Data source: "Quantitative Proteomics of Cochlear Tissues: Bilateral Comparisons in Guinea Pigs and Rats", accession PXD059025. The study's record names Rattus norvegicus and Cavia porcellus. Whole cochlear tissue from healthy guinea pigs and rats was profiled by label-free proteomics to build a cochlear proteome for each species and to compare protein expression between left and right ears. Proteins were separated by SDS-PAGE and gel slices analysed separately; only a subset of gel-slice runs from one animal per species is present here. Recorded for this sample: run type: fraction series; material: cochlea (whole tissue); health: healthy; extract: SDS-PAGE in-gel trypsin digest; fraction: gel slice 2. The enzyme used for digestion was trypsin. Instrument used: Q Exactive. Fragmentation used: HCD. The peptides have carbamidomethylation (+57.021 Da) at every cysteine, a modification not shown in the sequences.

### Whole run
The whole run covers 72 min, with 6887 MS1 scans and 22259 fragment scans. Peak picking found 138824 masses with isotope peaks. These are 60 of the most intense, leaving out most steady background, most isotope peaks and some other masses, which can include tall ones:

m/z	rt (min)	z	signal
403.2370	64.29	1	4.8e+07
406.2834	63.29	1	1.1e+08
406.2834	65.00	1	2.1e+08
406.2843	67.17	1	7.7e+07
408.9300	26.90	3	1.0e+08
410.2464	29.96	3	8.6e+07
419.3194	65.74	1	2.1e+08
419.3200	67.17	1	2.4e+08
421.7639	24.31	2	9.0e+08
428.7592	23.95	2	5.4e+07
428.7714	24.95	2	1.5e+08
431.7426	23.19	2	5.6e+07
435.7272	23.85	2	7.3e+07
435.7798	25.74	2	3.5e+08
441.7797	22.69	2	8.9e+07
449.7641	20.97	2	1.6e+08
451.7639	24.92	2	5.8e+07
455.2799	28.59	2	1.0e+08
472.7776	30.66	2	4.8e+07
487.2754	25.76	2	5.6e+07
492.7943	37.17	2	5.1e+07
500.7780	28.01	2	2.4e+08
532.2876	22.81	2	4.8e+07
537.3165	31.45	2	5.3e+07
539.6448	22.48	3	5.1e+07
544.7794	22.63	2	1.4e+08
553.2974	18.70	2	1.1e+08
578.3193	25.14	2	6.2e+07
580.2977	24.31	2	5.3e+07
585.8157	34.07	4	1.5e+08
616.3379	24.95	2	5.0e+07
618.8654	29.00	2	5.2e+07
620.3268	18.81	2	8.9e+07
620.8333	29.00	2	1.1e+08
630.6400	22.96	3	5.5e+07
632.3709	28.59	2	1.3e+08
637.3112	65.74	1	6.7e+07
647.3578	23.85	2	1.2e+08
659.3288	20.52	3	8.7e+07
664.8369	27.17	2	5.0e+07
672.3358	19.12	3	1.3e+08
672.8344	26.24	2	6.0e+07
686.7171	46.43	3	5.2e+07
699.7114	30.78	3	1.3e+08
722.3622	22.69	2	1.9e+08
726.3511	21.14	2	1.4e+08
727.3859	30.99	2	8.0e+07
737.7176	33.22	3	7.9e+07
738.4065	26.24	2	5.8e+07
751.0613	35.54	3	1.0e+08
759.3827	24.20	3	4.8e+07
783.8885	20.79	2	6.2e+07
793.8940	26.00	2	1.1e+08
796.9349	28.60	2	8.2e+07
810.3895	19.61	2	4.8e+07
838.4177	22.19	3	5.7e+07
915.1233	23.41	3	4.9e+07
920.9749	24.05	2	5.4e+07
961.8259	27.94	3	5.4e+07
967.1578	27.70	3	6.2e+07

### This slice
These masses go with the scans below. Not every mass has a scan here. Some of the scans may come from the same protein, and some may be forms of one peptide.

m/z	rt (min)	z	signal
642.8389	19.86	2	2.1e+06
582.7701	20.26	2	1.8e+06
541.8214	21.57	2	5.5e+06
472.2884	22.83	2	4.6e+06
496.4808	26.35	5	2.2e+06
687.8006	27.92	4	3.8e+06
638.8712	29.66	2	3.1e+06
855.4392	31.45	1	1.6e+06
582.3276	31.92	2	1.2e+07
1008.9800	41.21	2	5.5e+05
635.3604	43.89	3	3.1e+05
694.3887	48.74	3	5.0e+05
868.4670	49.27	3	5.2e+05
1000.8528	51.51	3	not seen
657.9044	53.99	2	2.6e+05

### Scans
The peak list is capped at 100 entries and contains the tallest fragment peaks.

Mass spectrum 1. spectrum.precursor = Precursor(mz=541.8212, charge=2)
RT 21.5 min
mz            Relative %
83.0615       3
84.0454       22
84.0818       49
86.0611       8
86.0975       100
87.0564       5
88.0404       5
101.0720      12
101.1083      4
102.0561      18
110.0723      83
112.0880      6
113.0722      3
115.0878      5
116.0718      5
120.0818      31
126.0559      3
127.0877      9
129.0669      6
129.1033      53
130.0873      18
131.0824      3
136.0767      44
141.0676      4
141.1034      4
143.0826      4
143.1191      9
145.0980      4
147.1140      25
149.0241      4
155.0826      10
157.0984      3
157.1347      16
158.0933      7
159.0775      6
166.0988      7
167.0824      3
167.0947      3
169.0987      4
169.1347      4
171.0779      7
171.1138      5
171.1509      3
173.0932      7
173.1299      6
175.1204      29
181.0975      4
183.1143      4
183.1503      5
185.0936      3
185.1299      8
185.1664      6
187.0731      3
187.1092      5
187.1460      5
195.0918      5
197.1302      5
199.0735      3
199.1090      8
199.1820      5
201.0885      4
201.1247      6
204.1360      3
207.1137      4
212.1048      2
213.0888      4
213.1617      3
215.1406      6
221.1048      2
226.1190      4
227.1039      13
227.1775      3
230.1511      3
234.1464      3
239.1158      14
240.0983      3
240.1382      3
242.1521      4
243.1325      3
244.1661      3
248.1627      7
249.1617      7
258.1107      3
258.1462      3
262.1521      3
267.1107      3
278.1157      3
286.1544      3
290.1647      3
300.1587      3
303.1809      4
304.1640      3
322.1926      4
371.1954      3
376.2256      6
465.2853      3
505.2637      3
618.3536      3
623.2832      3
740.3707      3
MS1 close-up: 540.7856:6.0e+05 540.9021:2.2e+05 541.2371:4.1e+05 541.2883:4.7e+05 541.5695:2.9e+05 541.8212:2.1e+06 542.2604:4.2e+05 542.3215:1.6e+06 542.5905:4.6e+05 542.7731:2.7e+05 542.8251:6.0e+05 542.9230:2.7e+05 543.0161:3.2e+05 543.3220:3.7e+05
Labelled peaks: [(147.1140, "y1"), (248.1627, "y2"), (376.2256, "y4"), (505.2637, "y5"), (618.3536, "y6"), (239.1158, "b2"), (465.2853, "b4"), (129.1033, "y1-18"), (130.0873, "y1-17"), (230.1511, "y2-18"), (221.1048, "b2-18"), (240.0983, "int EGA-18"), (258.1107, "int EGA"), (300.1587, "int IEG"), (371.1954, "int IEGA"), (84.0454, "immonium E-18"), (84.0818, "immonium K-17"), (86.0975, "immonium L/I"), (101.1083, "immonium K"), (102.0561, "immonium E"), (110.0723, "immonium H")]
Top candidate: HTLIIEGATK
Confidence in the match: very strong
Protein: Myosin binding protein C1 (Mybpc1, A0A0G2JUE5)

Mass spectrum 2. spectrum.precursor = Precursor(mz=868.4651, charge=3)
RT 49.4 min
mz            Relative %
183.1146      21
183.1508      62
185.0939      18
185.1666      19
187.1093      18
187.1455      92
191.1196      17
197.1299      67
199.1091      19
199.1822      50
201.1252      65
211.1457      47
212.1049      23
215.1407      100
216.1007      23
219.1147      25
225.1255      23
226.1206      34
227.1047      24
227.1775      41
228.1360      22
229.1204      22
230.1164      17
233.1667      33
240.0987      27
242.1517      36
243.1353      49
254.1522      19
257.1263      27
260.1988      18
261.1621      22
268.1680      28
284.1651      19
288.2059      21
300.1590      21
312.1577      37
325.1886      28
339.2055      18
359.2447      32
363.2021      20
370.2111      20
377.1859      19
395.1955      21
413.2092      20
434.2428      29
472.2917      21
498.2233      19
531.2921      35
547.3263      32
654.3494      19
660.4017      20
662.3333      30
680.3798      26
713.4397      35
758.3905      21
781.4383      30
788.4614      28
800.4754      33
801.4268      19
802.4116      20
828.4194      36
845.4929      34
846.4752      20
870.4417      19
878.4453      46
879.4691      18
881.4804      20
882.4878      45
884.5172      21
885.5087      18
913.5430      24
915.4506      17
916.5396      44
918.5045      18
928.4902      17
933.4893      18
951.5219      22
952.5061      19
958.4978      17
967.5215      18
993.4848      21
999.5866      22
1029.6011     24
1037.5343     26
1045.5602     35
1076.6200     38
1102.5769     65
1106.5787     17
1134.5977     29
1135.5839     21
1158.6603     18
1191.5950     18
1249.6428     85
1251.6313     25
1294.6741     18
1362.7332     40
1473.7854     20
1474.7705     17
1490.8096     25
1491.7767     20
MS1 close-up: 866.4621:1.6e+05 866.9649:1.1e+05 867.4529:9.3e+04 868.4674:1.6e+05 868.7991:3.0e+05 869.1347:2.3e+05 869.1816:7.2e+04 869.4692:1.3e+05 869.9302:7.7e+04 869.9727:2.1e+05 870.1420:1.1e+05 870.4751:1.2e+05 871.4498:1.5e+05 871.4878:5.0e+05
Labelled peaks: [(288.2059, "y2"), (359.2447, "y3"), (531.2921, "y5"), (781.4383, "y7"), (882.4878, "y8"), (1045.5602, "y9"), (1102.5769, "y10"), (1249.6428, "y11"), (1362.7332, "y12"), (1490.8096, "y13"), (243.1353, "b2"), (225.1255, "b2-18"), (312.1577, "b3-18"), (413.2092, "b4-18"), (654.3494, "b6-18"), (967.5215, "b9-18"), (215.1407, "a2"), (300.1590, "int DAL"), (370.2111, "int IQQ")]
Top candidate: EISTQIEAIQQIFGYTHIGDALR
Confidence in the match: strong
Protein: Collagen type VI alpha 6 chain (Col6a6, D3ZL10)

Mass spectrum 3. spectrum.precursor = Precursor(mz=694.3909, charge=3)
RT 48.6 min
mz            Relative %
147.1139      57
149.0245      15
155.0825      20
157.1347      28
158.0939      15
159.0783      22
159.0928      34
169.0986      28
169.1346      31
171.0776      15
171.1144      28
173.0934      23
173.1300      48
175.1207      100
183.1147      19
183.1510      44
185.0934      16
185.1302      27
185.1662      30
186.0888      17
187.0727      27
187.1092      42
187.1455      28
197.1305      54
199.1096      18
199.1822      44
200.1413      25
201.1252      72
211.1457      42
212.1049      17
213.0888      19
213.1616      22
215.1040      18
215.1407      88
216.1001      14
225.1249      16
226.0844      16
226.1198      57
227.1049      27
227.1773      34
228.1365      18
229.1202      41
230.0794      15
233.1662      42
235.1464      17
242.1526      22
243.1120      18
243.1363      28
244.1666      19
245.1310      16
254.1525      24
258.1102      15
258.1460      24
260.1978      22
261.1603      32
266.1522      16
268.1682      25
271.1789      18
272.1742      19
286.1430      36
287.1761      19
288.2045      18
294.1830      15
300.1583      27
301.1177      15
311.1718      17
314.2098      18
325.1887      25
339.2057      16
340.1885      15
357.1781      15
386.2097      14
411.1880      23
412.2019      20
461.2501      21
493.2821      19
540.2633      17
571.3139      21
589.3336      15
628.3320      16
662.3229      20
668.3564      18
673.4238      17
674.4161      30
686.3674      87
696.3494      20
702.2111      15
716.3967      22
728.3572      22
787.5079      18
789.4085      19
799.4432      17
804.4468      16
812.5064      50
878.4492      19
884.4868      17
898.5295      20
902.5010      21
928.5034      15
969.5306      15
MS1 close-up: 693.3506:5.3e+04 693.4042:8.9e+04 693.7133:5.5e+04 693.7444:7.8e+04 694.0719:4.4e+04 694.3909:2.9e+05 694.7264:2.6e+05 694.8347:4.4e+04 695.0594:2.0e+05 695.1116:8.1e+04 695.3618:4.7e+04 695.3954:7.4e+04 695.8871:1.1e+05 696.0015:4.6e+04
Labelled peaks: [(147.1139, "y1"), (461.2501, "y3"), (686.3674, "y5"), (799.4432, "y6"), (898.5295, "y7"), (571.3139, "y10^2+"), (884.4868, "y16^2+"), (243.1363, "b2"), (728.3572, "b7"), (258.1460, "y2-17"), (225.1249, "b2-18"), (411.1880, "b4-18"), (215.1407, "a2"), (159.0928, "immonium W")]
Top candidate: EIADLGEVLATAVIPQWQK
Confidence in the match: very strong
Protein: Alanine--tRNA ligase, cytoplasmic (Aars1, P50475)

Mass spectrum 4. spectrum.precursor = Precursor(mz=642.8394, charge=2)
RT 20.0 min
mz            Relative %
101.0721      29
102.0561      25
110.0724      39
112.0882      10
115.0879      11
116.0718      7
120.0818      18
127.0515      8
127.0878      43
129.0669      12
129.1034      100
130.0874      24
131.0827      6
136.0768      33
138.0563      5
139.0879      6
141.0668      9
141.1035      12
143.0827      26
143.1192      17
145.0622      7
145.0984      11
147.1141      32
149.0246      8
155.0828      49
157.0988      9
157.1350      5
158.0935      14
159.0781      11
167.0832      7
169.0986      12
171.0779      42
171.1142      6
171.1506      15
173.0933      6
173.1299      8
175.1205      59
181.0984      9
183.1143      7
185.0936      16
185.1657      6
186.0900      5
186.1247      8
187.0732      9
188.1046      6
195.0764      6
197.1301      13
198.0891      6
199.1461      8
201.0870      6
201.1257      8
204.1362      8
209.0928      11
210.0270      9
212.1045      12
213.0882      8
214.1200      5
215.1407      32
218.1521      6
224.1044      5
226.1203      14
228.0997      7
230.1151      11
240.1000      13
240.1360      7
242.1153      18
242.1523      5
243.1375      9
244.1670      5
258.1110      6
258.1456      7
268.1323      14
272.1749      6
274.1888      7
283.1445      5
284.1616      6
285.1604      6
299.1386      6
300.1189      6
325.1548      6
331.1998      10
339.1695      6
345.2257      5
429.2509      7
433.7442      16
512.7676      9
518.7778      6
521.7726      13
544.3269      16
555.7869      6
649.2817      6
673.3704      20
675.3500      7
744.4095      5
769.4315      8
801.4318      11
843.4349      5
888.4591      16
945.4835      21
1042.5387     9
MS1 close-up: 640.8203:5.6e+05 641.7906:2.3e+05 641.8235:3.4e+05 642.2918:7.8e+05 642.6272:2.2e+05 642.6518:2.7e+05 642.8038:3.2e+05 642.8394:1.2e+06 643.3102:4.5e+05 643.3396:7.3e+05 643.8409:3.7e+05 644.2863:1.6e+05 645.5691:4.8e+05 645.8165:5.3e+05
Labelled peaks: [(175.1205, "y1"), (274.1888, "y2"), (345.2257, "y3"), (544.3269, "y5"), (673.3704, "y6"), (744.4095, "y7"), (801.4318, "y8"), (888.4591, "y9"), (945.4835, "y10"), (1042.5387, "y11"), (521.7726, "y11^2+"), (243.1375, "b2"), (158.0935, "y1-17"), (512.7676, "y11-18^2+"), (215.1407, "a2"), (101.0721, "immonium Q"), (102.0561, "immonium E"), (112.0882, "immonium R-17")]
Top candidate: LEPGSGAEAQAVR
Confidence in the match: very strong
Protein: Filamin-C (Flnc, D3ZHA0)

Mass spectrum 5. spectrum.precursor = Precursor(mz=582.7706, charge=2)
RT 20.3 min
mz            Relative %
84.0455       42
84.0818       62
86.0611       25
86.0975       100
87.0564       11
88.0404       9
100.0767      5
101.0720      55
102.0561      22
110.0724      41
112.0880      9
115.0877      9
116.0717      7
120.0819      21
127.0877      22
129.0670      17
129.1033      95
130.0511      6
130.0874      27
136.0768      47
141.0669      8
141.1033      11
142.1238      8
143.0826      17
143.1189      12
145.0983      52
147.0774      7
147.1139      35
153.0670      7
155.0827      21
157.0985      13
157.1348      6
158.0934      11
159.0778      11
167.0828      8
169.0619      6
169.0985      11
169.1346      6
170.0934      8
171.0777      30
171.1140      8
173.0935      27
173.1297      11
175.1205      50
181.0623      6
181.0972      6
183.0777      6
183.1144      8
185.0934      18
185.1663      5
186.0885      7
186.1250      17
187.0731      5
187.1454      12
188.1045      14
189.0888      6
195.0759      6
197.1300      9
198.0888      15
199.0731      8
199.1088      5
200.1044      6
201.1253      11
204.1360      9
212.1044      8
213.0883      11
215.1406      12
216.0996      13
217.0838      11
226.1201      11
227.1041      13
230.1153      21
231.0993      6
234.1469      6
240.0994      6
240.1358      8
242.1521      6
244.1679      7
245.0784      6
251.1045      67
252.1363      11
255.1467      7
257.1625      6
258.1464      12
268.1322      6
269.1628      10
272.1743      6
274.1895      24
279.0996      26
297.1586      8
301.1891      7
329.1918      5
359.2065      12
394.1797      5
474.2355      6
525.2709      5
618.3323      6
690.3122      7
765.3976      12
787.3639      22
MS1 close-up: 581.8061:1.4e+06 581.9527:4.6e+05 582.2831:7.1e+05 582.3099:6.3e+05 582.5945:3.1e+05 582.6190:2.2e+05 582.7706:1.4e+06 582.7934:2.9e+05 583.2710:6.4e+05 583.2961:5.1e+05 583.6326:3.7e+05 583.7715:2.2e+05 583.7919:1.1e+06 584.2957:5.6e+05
Labelled peaks: [(175.1205, "y1"), (272.1743, "y2"), (359.2065, "y3"), (474.2355, "y4"), (690.3122, "y6"), (787.3639, "y7"), (279.0996, "b2"), (158.0934, "y1-17"), (255.1467, "y2-17"), (88.0404, "a1"), (251.1045, "a2"), (84.0455, "immonium E-18"), (102.0561, "immonium E"), (112.0880, "immonium R-17"), (136.0768, "immonium Y")]
Top candidate: DYVPSEDSPR
Confidence in the match: very strong
Protein: Myomesin-1 (Myom1, A0A8I6GBP8)

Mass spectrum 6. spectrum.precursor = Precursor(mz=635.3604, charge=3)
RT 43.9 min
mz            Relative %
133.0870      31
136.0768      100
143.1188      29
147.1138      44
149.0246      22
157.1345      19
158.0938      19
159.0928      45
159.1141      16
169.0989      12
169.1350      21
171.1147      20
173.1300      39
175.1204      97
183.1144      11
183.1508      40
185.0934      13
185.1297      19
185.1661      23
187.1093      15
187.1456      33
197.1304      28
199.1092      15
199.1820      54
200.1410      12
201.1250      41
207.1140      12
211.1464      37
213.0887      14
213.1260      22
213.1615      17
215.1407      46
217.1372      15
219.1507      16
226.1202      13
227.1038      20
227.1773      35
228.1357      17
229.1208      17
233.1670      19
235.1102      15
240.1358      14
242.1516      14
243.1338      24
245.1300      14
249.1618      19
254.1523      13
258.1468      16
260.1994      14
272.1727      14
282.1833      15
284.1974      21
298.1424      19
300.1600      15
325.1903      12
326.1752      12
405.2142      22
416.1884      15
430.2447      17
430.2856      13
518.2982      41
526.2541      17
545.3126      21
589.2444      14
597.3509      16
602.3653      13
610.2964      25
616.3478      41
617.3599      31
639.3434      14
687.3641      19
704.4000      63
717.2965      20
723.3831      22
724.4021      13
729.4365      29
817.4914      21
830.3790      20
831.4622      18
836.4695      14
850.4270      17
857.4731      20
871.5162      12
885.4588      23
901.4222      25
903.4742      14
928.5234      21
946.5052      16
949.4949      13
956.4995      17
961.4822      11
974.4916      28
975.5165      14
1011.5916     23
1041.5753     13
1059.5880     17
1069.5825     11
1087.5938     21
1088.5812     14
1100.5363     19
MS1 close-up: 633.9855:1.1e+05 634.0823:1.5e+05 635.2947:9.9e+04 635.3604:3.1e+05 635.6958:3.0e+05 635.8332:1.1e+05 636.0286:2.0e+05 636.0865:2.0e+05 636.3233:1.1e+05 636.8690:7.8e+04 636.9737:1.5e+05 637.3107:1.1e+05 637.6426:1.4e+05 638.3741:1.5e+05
Labelled peaks: [(175.1204, "y1"), (405.2142, "y3"), (518.2982, "y4"), (617.3599, "y5"), (704.4000, "y6"), (817.4914, "y7"), (831.4622, "y14^2+"), (243.1338, "b2"), (903.4742, "b7"), (974.4916, "b8"), (1087.5938, "b9"), (158.0938, "y1-17"), (687.3641, "y6-17"), (885.4588, "b7-18"), (956.4995, "b8-18"), (1069.5825, "b9-18"), (215.1407, "a2"), (946.5052, "a8"), (1059.5880, "a9")]
Top candidate: ELVFREEALLSVLTER
Confidence in the match: very strong
Protein: 5-oxoprolinase (Oplah, P97608)

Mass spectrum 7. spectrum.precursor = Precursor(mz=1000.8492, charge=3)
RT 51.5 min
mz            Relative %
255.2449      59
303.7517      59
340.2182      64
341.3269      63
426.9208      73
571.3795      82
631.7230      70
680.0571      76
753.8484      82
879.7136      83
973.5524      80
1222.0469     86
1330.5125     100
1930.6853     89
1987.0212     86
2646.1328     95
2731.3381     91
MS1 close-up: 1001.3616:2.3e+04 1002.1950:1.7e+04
Labelled peaks: [(973.5524, "y8"), (2731.3381, "y22")]
Top candidate: VLGNFDEAIVCCQRHLDISRQLNDK
Confidence in the match: weak
Protein: Uncharacterized protein (Gpsm2, A0A286XSP3, Cavia porcellus), if the peptide is right

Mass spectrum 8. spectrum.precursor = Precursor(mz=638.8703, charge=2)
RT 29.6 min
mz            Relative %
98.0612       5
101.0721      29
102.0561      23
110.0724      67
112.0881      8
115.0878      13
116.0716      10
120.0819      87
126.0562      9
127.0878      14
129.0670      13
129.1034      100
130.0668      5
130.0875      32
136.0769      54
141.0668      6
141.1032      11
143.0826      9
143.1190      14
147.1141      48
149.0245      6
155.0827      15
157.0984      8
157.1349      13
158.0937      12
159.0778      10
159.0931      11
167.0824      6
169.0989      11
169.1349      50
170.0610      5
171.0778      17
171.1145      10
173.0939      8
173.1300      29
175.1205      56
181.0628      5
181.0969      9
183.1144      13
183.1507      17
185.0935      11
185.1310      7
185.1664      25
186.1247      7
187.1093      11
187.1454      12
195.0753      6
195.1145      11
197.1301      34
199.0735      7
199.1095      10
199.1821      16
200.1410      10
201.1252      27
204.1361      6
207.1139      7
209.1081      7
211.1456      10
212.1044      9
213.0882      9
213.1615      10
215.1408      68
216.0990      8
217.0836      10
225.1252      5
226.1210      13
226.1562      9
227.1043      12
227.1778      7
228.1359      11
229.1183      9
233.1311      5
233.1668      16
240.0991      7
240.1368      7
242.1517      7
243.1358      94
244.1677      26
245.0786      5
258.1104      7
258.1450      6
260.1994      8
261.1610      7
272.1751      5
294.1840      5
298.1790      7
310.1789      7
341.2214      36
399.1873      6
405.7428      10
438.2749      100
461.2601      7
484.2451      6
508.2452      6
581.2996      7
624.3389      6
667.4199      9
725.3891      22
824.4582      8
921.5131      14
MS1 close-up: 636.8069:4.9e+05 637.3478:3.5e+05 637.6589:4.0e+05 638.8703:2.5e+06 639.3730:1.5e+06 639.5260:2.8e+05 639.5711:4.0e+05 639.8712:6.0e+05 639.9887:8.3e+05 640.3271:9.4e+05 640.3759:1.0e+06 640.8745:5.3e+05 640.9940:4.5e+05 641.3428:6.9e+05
Labelled peaks: [(147.1141, "y1"), (244.1677, "y2"), (341.2214, "y3"), (438.2749, "y4"), (624.3389, "y6"), (725.3891, "y7"), (824.4582, "y8"), (921.5131, "y9"), (461.2601, "y9^2+"), (243.1358, "b2"), (129.1034, "y1-18"), (130.0875, "y1-17"), (226.1562, "y2-18"), (225.1252, "b2-18"), (215.1408, "a2"), (240.1368, "int VTG-18"), (258.1450, "int VTG"), (298.1790, "int PVT"), (484.2451, "int PVTGE"), (581.2996, "int PVTGEP"), (102.0561, "immonium E")]
Top candidate: LEIPVTGEPPPK
Confidence in the match: very strong
Protein: Myosin binding protein C1 (Mybpc1, A0A0G2JUE5)

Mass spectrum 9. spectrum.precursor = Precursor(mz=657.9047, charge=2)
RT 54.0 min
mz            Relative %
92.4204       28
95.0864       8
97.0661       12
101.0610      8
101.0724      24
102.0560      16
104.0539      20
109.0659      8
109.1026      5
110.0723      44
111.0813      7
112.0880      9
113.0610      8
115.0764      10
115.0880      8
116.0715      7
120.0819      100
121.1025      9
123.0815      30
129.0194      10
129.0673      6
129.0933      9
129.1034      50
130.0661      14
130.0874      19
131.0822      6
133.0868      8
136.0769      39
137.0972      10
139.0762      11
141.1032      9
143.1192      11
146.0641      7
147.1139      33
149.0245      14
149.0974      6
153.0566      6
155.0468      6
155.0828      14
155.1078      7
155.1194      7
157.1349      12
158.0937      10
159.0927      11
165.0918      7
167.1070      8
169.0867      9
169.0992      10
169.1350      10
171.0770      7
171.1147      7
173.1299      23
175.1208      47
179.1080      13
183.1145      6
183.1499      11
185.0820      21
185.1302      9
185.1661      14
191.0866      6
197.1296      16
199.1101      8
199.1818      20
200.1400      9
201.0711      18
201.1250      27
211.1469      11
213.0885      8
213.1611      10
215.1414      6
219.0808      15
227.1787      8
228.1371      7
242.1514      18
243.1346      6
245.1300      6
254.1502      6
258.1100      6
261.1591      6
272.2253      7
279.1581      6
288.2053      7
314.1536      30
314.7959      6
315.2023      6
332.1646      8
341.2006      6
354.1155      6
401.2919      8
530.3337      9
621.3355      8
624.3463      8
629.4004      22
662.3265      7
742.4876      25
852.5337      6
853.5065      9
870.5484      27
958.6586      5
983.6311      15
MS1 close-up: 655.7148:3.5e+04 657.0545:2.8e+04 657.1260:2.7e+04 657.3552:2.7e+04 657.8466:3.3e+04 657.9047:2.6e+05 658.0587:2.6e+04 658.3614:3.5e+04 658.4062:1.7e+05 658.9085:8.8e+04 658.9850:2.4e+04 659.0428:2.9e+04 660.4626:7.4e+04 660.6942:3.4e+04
Labelled peaks: [(175.1208, "y1"), (288.2053, "y2"), (401.2919, "y3"), (530.3337, "y4"), (629.4004, "y5"), (315.2023, "y5^2+"), (742.4876, "y6"), (870.5484, "y7"), (983.6311, "y8"), (219.0808, "b2"), (332.1646, "b3"), (158.0937, "y1-17"), (852.5337, "y7-18"), (853.5065, "y7-17"), (201.0711, "b2-18"), (314.1536, "b3-18"), (191.0866, "a2"), (101.0724, "immonium Q"), (102.0560, "immonium E"), (104.0539, "immonium M"), (112.0880, "immonium R-17")]
Top candidate: MSLLQLVEILR
Confidence in the match: very strong
Protein: Unconventional myosin-Ic (Myo1c, Q63355)

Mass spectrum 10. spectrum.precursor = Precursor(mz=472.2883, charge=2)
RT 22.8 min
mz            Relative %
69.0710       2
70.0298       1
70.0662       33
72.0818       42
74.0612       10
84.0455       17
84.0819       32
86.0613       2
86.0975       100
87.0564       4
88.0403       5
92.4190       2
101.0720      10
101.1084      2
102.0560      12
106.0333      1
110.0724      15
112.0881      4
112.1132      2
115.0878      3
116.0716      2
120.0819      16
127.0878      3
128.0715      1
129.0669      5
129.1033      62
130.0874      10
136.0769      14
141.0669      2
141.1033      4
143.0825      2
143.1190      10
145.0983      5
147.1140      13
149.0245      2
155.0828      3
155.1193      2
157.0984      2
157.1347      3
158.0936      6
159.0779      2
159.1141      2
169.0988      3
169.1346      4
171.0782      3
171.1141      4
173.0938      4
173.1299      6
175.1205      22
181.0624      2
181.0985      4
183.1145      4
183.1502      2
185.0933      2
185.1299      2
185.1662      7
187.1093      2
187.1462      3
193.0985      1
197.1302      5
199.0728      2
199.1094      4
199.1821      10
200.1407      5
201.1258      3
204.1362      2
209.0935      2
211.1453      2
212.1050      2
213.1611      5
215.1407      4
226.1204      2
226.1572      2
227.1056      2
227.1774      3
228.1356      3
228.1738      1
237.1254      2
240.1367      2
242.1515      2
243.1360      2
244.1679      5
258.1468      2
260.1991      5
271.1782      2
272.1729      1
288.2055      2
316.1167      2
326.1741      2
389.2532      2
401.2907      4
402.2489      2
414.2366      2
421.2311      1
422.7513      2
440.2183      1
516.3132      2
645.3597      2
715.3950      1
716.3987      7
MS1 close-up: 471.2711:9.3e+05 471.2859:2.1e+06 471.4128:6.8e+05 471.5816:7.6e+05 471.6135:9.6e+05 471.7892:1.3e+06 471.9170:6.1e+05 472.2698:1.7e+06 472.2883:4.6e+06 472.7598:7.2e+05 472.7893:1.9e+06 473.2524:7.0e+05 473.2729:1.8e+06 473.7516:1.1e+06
Labelled peaks: [(175.1205, "y1"), (288.2055, "y2"), (401.2907, "y3"), (516.3132, "y4"), (645.3597, "y5"), (716.3987, "y6"), (422.7513, "y7^2+"), (228.1738, "b2"), (158.0936, "y1-17"), (271.1782, "y2-17"), (414.2366, "y7-17^2+"), (211.1453, "b2-17"), (316.1167, "int AED"), (72.0818, "immonium V"), (84.0455, "immonium E-18"), (84.0819, "immonium K-17"), (86.0975, "immonium L/I"), (88.0403, "immonium D"), (101.1084, "immonium K"), (102.0560, "immonium E"), (112.0881, "immonium R-17")]
Top candidate: VKAEDLLR
Confidence in the match: very strong
Protein: Myosin binding protein C1 (Mybpc1, A0A0G2JUE5)

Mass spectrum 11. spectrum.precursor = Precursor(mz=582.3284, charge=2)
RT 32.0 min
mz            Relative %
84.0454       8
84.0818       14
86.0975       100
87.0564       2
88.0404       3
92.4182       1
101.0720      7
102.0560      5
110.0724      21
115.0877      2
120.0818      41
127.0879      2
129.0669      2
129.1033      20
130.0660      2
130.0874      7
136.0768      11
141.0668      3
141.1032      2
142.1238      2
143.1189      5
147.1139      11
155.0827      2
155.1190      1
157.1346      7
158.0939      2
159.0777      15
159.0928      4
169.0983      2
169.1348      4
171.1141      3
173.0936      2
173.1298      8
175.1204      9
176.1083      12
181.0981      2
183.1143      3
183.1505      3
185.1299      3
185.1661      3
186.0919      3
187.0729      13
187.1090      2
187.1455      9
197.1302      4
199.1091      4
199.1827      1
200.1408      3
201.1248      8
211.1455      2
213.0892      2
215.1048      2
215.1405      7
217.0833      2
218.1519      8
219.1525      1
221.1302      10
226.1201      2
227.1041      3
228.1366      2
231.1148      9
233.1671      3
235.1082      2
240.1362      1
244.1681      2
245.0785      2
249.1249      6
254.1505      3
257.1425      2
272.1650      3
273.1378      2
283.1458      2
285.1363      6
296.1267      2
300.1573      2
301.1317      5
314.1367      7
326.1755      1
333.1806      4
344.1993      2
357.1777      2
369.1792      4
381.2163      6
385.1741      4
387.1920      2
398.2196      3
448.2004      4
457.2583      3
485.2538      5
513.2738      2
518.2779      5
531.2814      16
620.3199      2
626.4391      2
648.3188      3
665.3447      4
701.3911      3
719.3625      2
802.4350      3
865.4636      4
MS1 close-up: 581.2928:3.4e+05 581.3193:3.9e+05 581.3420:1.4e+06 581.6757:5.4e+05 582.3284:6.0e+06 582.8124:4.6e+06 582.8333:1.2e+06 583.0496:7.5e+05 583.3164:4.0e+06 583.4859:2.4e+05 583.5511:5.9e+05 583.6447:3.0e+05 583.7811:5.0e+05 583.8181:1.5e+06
Labelled peaks: [(147.1139, "y1"), (218.1519, "y2"), (333.1806, "y3"), (531.2814, "y5"), (701.3911, "y7"), (802.4350, "y8"), (249.1249, "b2"), (129.1033, "y1-18"), (130.0874, "y1-17"), (200.1408, "y2-18"), (201.1248, "y2-17"), (513.2738, "y5-18"), (257.1425, "y5-18^2+"), (231.1148, "b2-18"), (344.1993, "b3-18"), (221.1302, "a2"), (254.1505, "int ITG-18"), (272.1650, "int ITG"), (296.1267, "int PTD-18"), (314.1367, "int PTD"), (385.1741, "int PTDA"), (84.0818, "immonium K-17"), (86.0975, "immonium L/I"), (88.0404, "immonium D"), (120.0818, "immonium F")]
Top candidate: FTITGLPTDAK
Confidence in the match: very strong
Protein: Myosin binding protein C1 (Mybpc1, A0A0G2JUE5)

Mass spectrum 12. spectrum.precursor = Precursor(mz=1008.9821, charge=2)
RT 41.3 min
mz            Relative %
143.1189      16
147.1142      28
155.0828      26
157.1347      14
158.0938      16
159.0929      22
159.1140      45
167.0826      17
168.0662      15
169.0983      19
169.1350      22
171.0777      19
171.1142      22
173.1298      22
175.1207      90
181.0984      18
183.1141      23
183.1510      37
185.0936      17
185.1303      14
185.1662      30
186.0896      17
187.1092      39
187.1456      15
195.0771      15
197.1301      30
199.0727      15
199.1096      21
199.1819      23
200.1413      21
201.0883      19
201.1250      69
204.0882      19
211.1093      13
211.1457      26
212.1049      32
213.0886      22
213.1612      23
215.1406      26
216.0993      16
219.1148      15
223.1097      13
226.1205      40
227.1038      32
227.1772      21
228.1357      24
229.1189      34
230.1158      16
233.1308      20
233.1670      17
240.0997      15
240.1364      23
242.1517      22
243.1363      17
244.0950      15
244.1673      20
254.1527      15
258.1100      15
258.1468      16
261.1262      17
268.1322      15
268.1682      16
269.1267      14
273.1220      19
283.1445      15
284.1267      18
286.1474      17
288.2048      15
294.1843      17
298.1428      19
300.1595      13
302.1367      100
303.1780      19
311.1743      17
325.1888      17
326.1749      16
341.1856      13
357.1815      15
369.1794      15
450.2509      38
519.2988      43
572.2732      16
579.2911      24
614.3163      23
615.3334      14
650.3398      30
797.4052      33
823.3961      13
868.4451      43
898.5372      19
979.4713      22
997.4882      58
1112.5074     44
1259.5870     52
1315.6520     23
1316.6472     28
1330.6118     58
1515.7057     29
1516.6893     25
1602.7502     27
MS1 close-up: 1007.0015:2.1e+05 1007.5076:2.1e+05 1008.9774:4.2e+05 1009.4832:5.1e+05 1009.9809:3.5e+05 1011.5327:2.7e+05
Labelled peaks: [(175.1207, "y1"), (303.1780, "y2"), (450.2509, "y3"), (579.2911, "y4"), (650.3398, "y5"), (797.4052, "y6"), (868.4451, "y7"), (997.4882, "y8"), (1112.5074, "y9"), (1259.5870, "y10"), (1330.6118, "y11"), (1515.7057, "y13"), (1602.7502, "y14"), (187.1092, "b2"), (302.1367, "b3"), (158.0938, "y1-17"), (286.1474, "y2-17"), (979.4713, "y8-18"), (169.0983, "b2-18"), (284.1267, "b3-18"), (159.1140, "a2"), (240.1364, "int LSG-18"), (258.1468, "int LSG"), (273.1220, "int SGQ")]
Top candidate: SVDLSGQAFDEAFAEFQR
Confidence in the match: very strong
Protein: Myomesin-1 (Myom1, A0A8I6GBP8)

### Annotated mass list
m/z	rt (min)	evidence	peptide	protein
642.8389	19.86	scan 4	LEPGSGAEAQAVR	Flnc
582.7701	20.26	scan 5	DYVPSEDSPR	Myom1
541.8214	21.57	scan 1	HTLIIEGATK	Mybpc1
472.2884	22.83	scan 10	VKAEDLLR	Mybpc1
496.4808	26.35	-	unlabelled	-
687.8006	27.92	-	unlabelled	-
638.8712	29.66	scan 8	LEIPVTGEPPPK	Mybpc1
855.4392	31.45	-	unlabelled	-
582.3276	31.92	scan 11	FTITGLPTDAK	Mybpc1
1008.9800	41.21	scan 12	SVDLSGQAFDEAFAEFQR	Myom1
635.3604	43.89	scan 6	ELVFREEALLSVLTER	Oplah
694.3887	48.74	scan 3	EIADLGEVLATAVIPQWQK	Aars1
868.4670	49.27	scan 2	EISTQIEAIQQIFGYTHIGDALR	Col6a6
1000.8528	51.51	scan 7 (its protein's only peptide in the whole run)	VLGNFDEAIVCCQRHLDISRQLNDK (uncertain)	Gpsm2, if the peptide is right (rests on one peptide)
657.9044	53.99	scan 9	MSLLQLVEILR	Myo1c

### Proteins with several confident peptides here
- Scans 1, 8, 10 and 11: 4 peptides of Myosin binding protein C1 (Mybpc1, A0A0G2JUE5). These scans cover residues 107-114, 424-433, 571-582 and 821-831 of its 1202 residues.
- Scans 5 and 12: 2 peptides of Myomesin-1 (Myom1, A0A8I6GBP8). These scans cover residues 1178-1187 and 1547-1564 of its 1689 residues.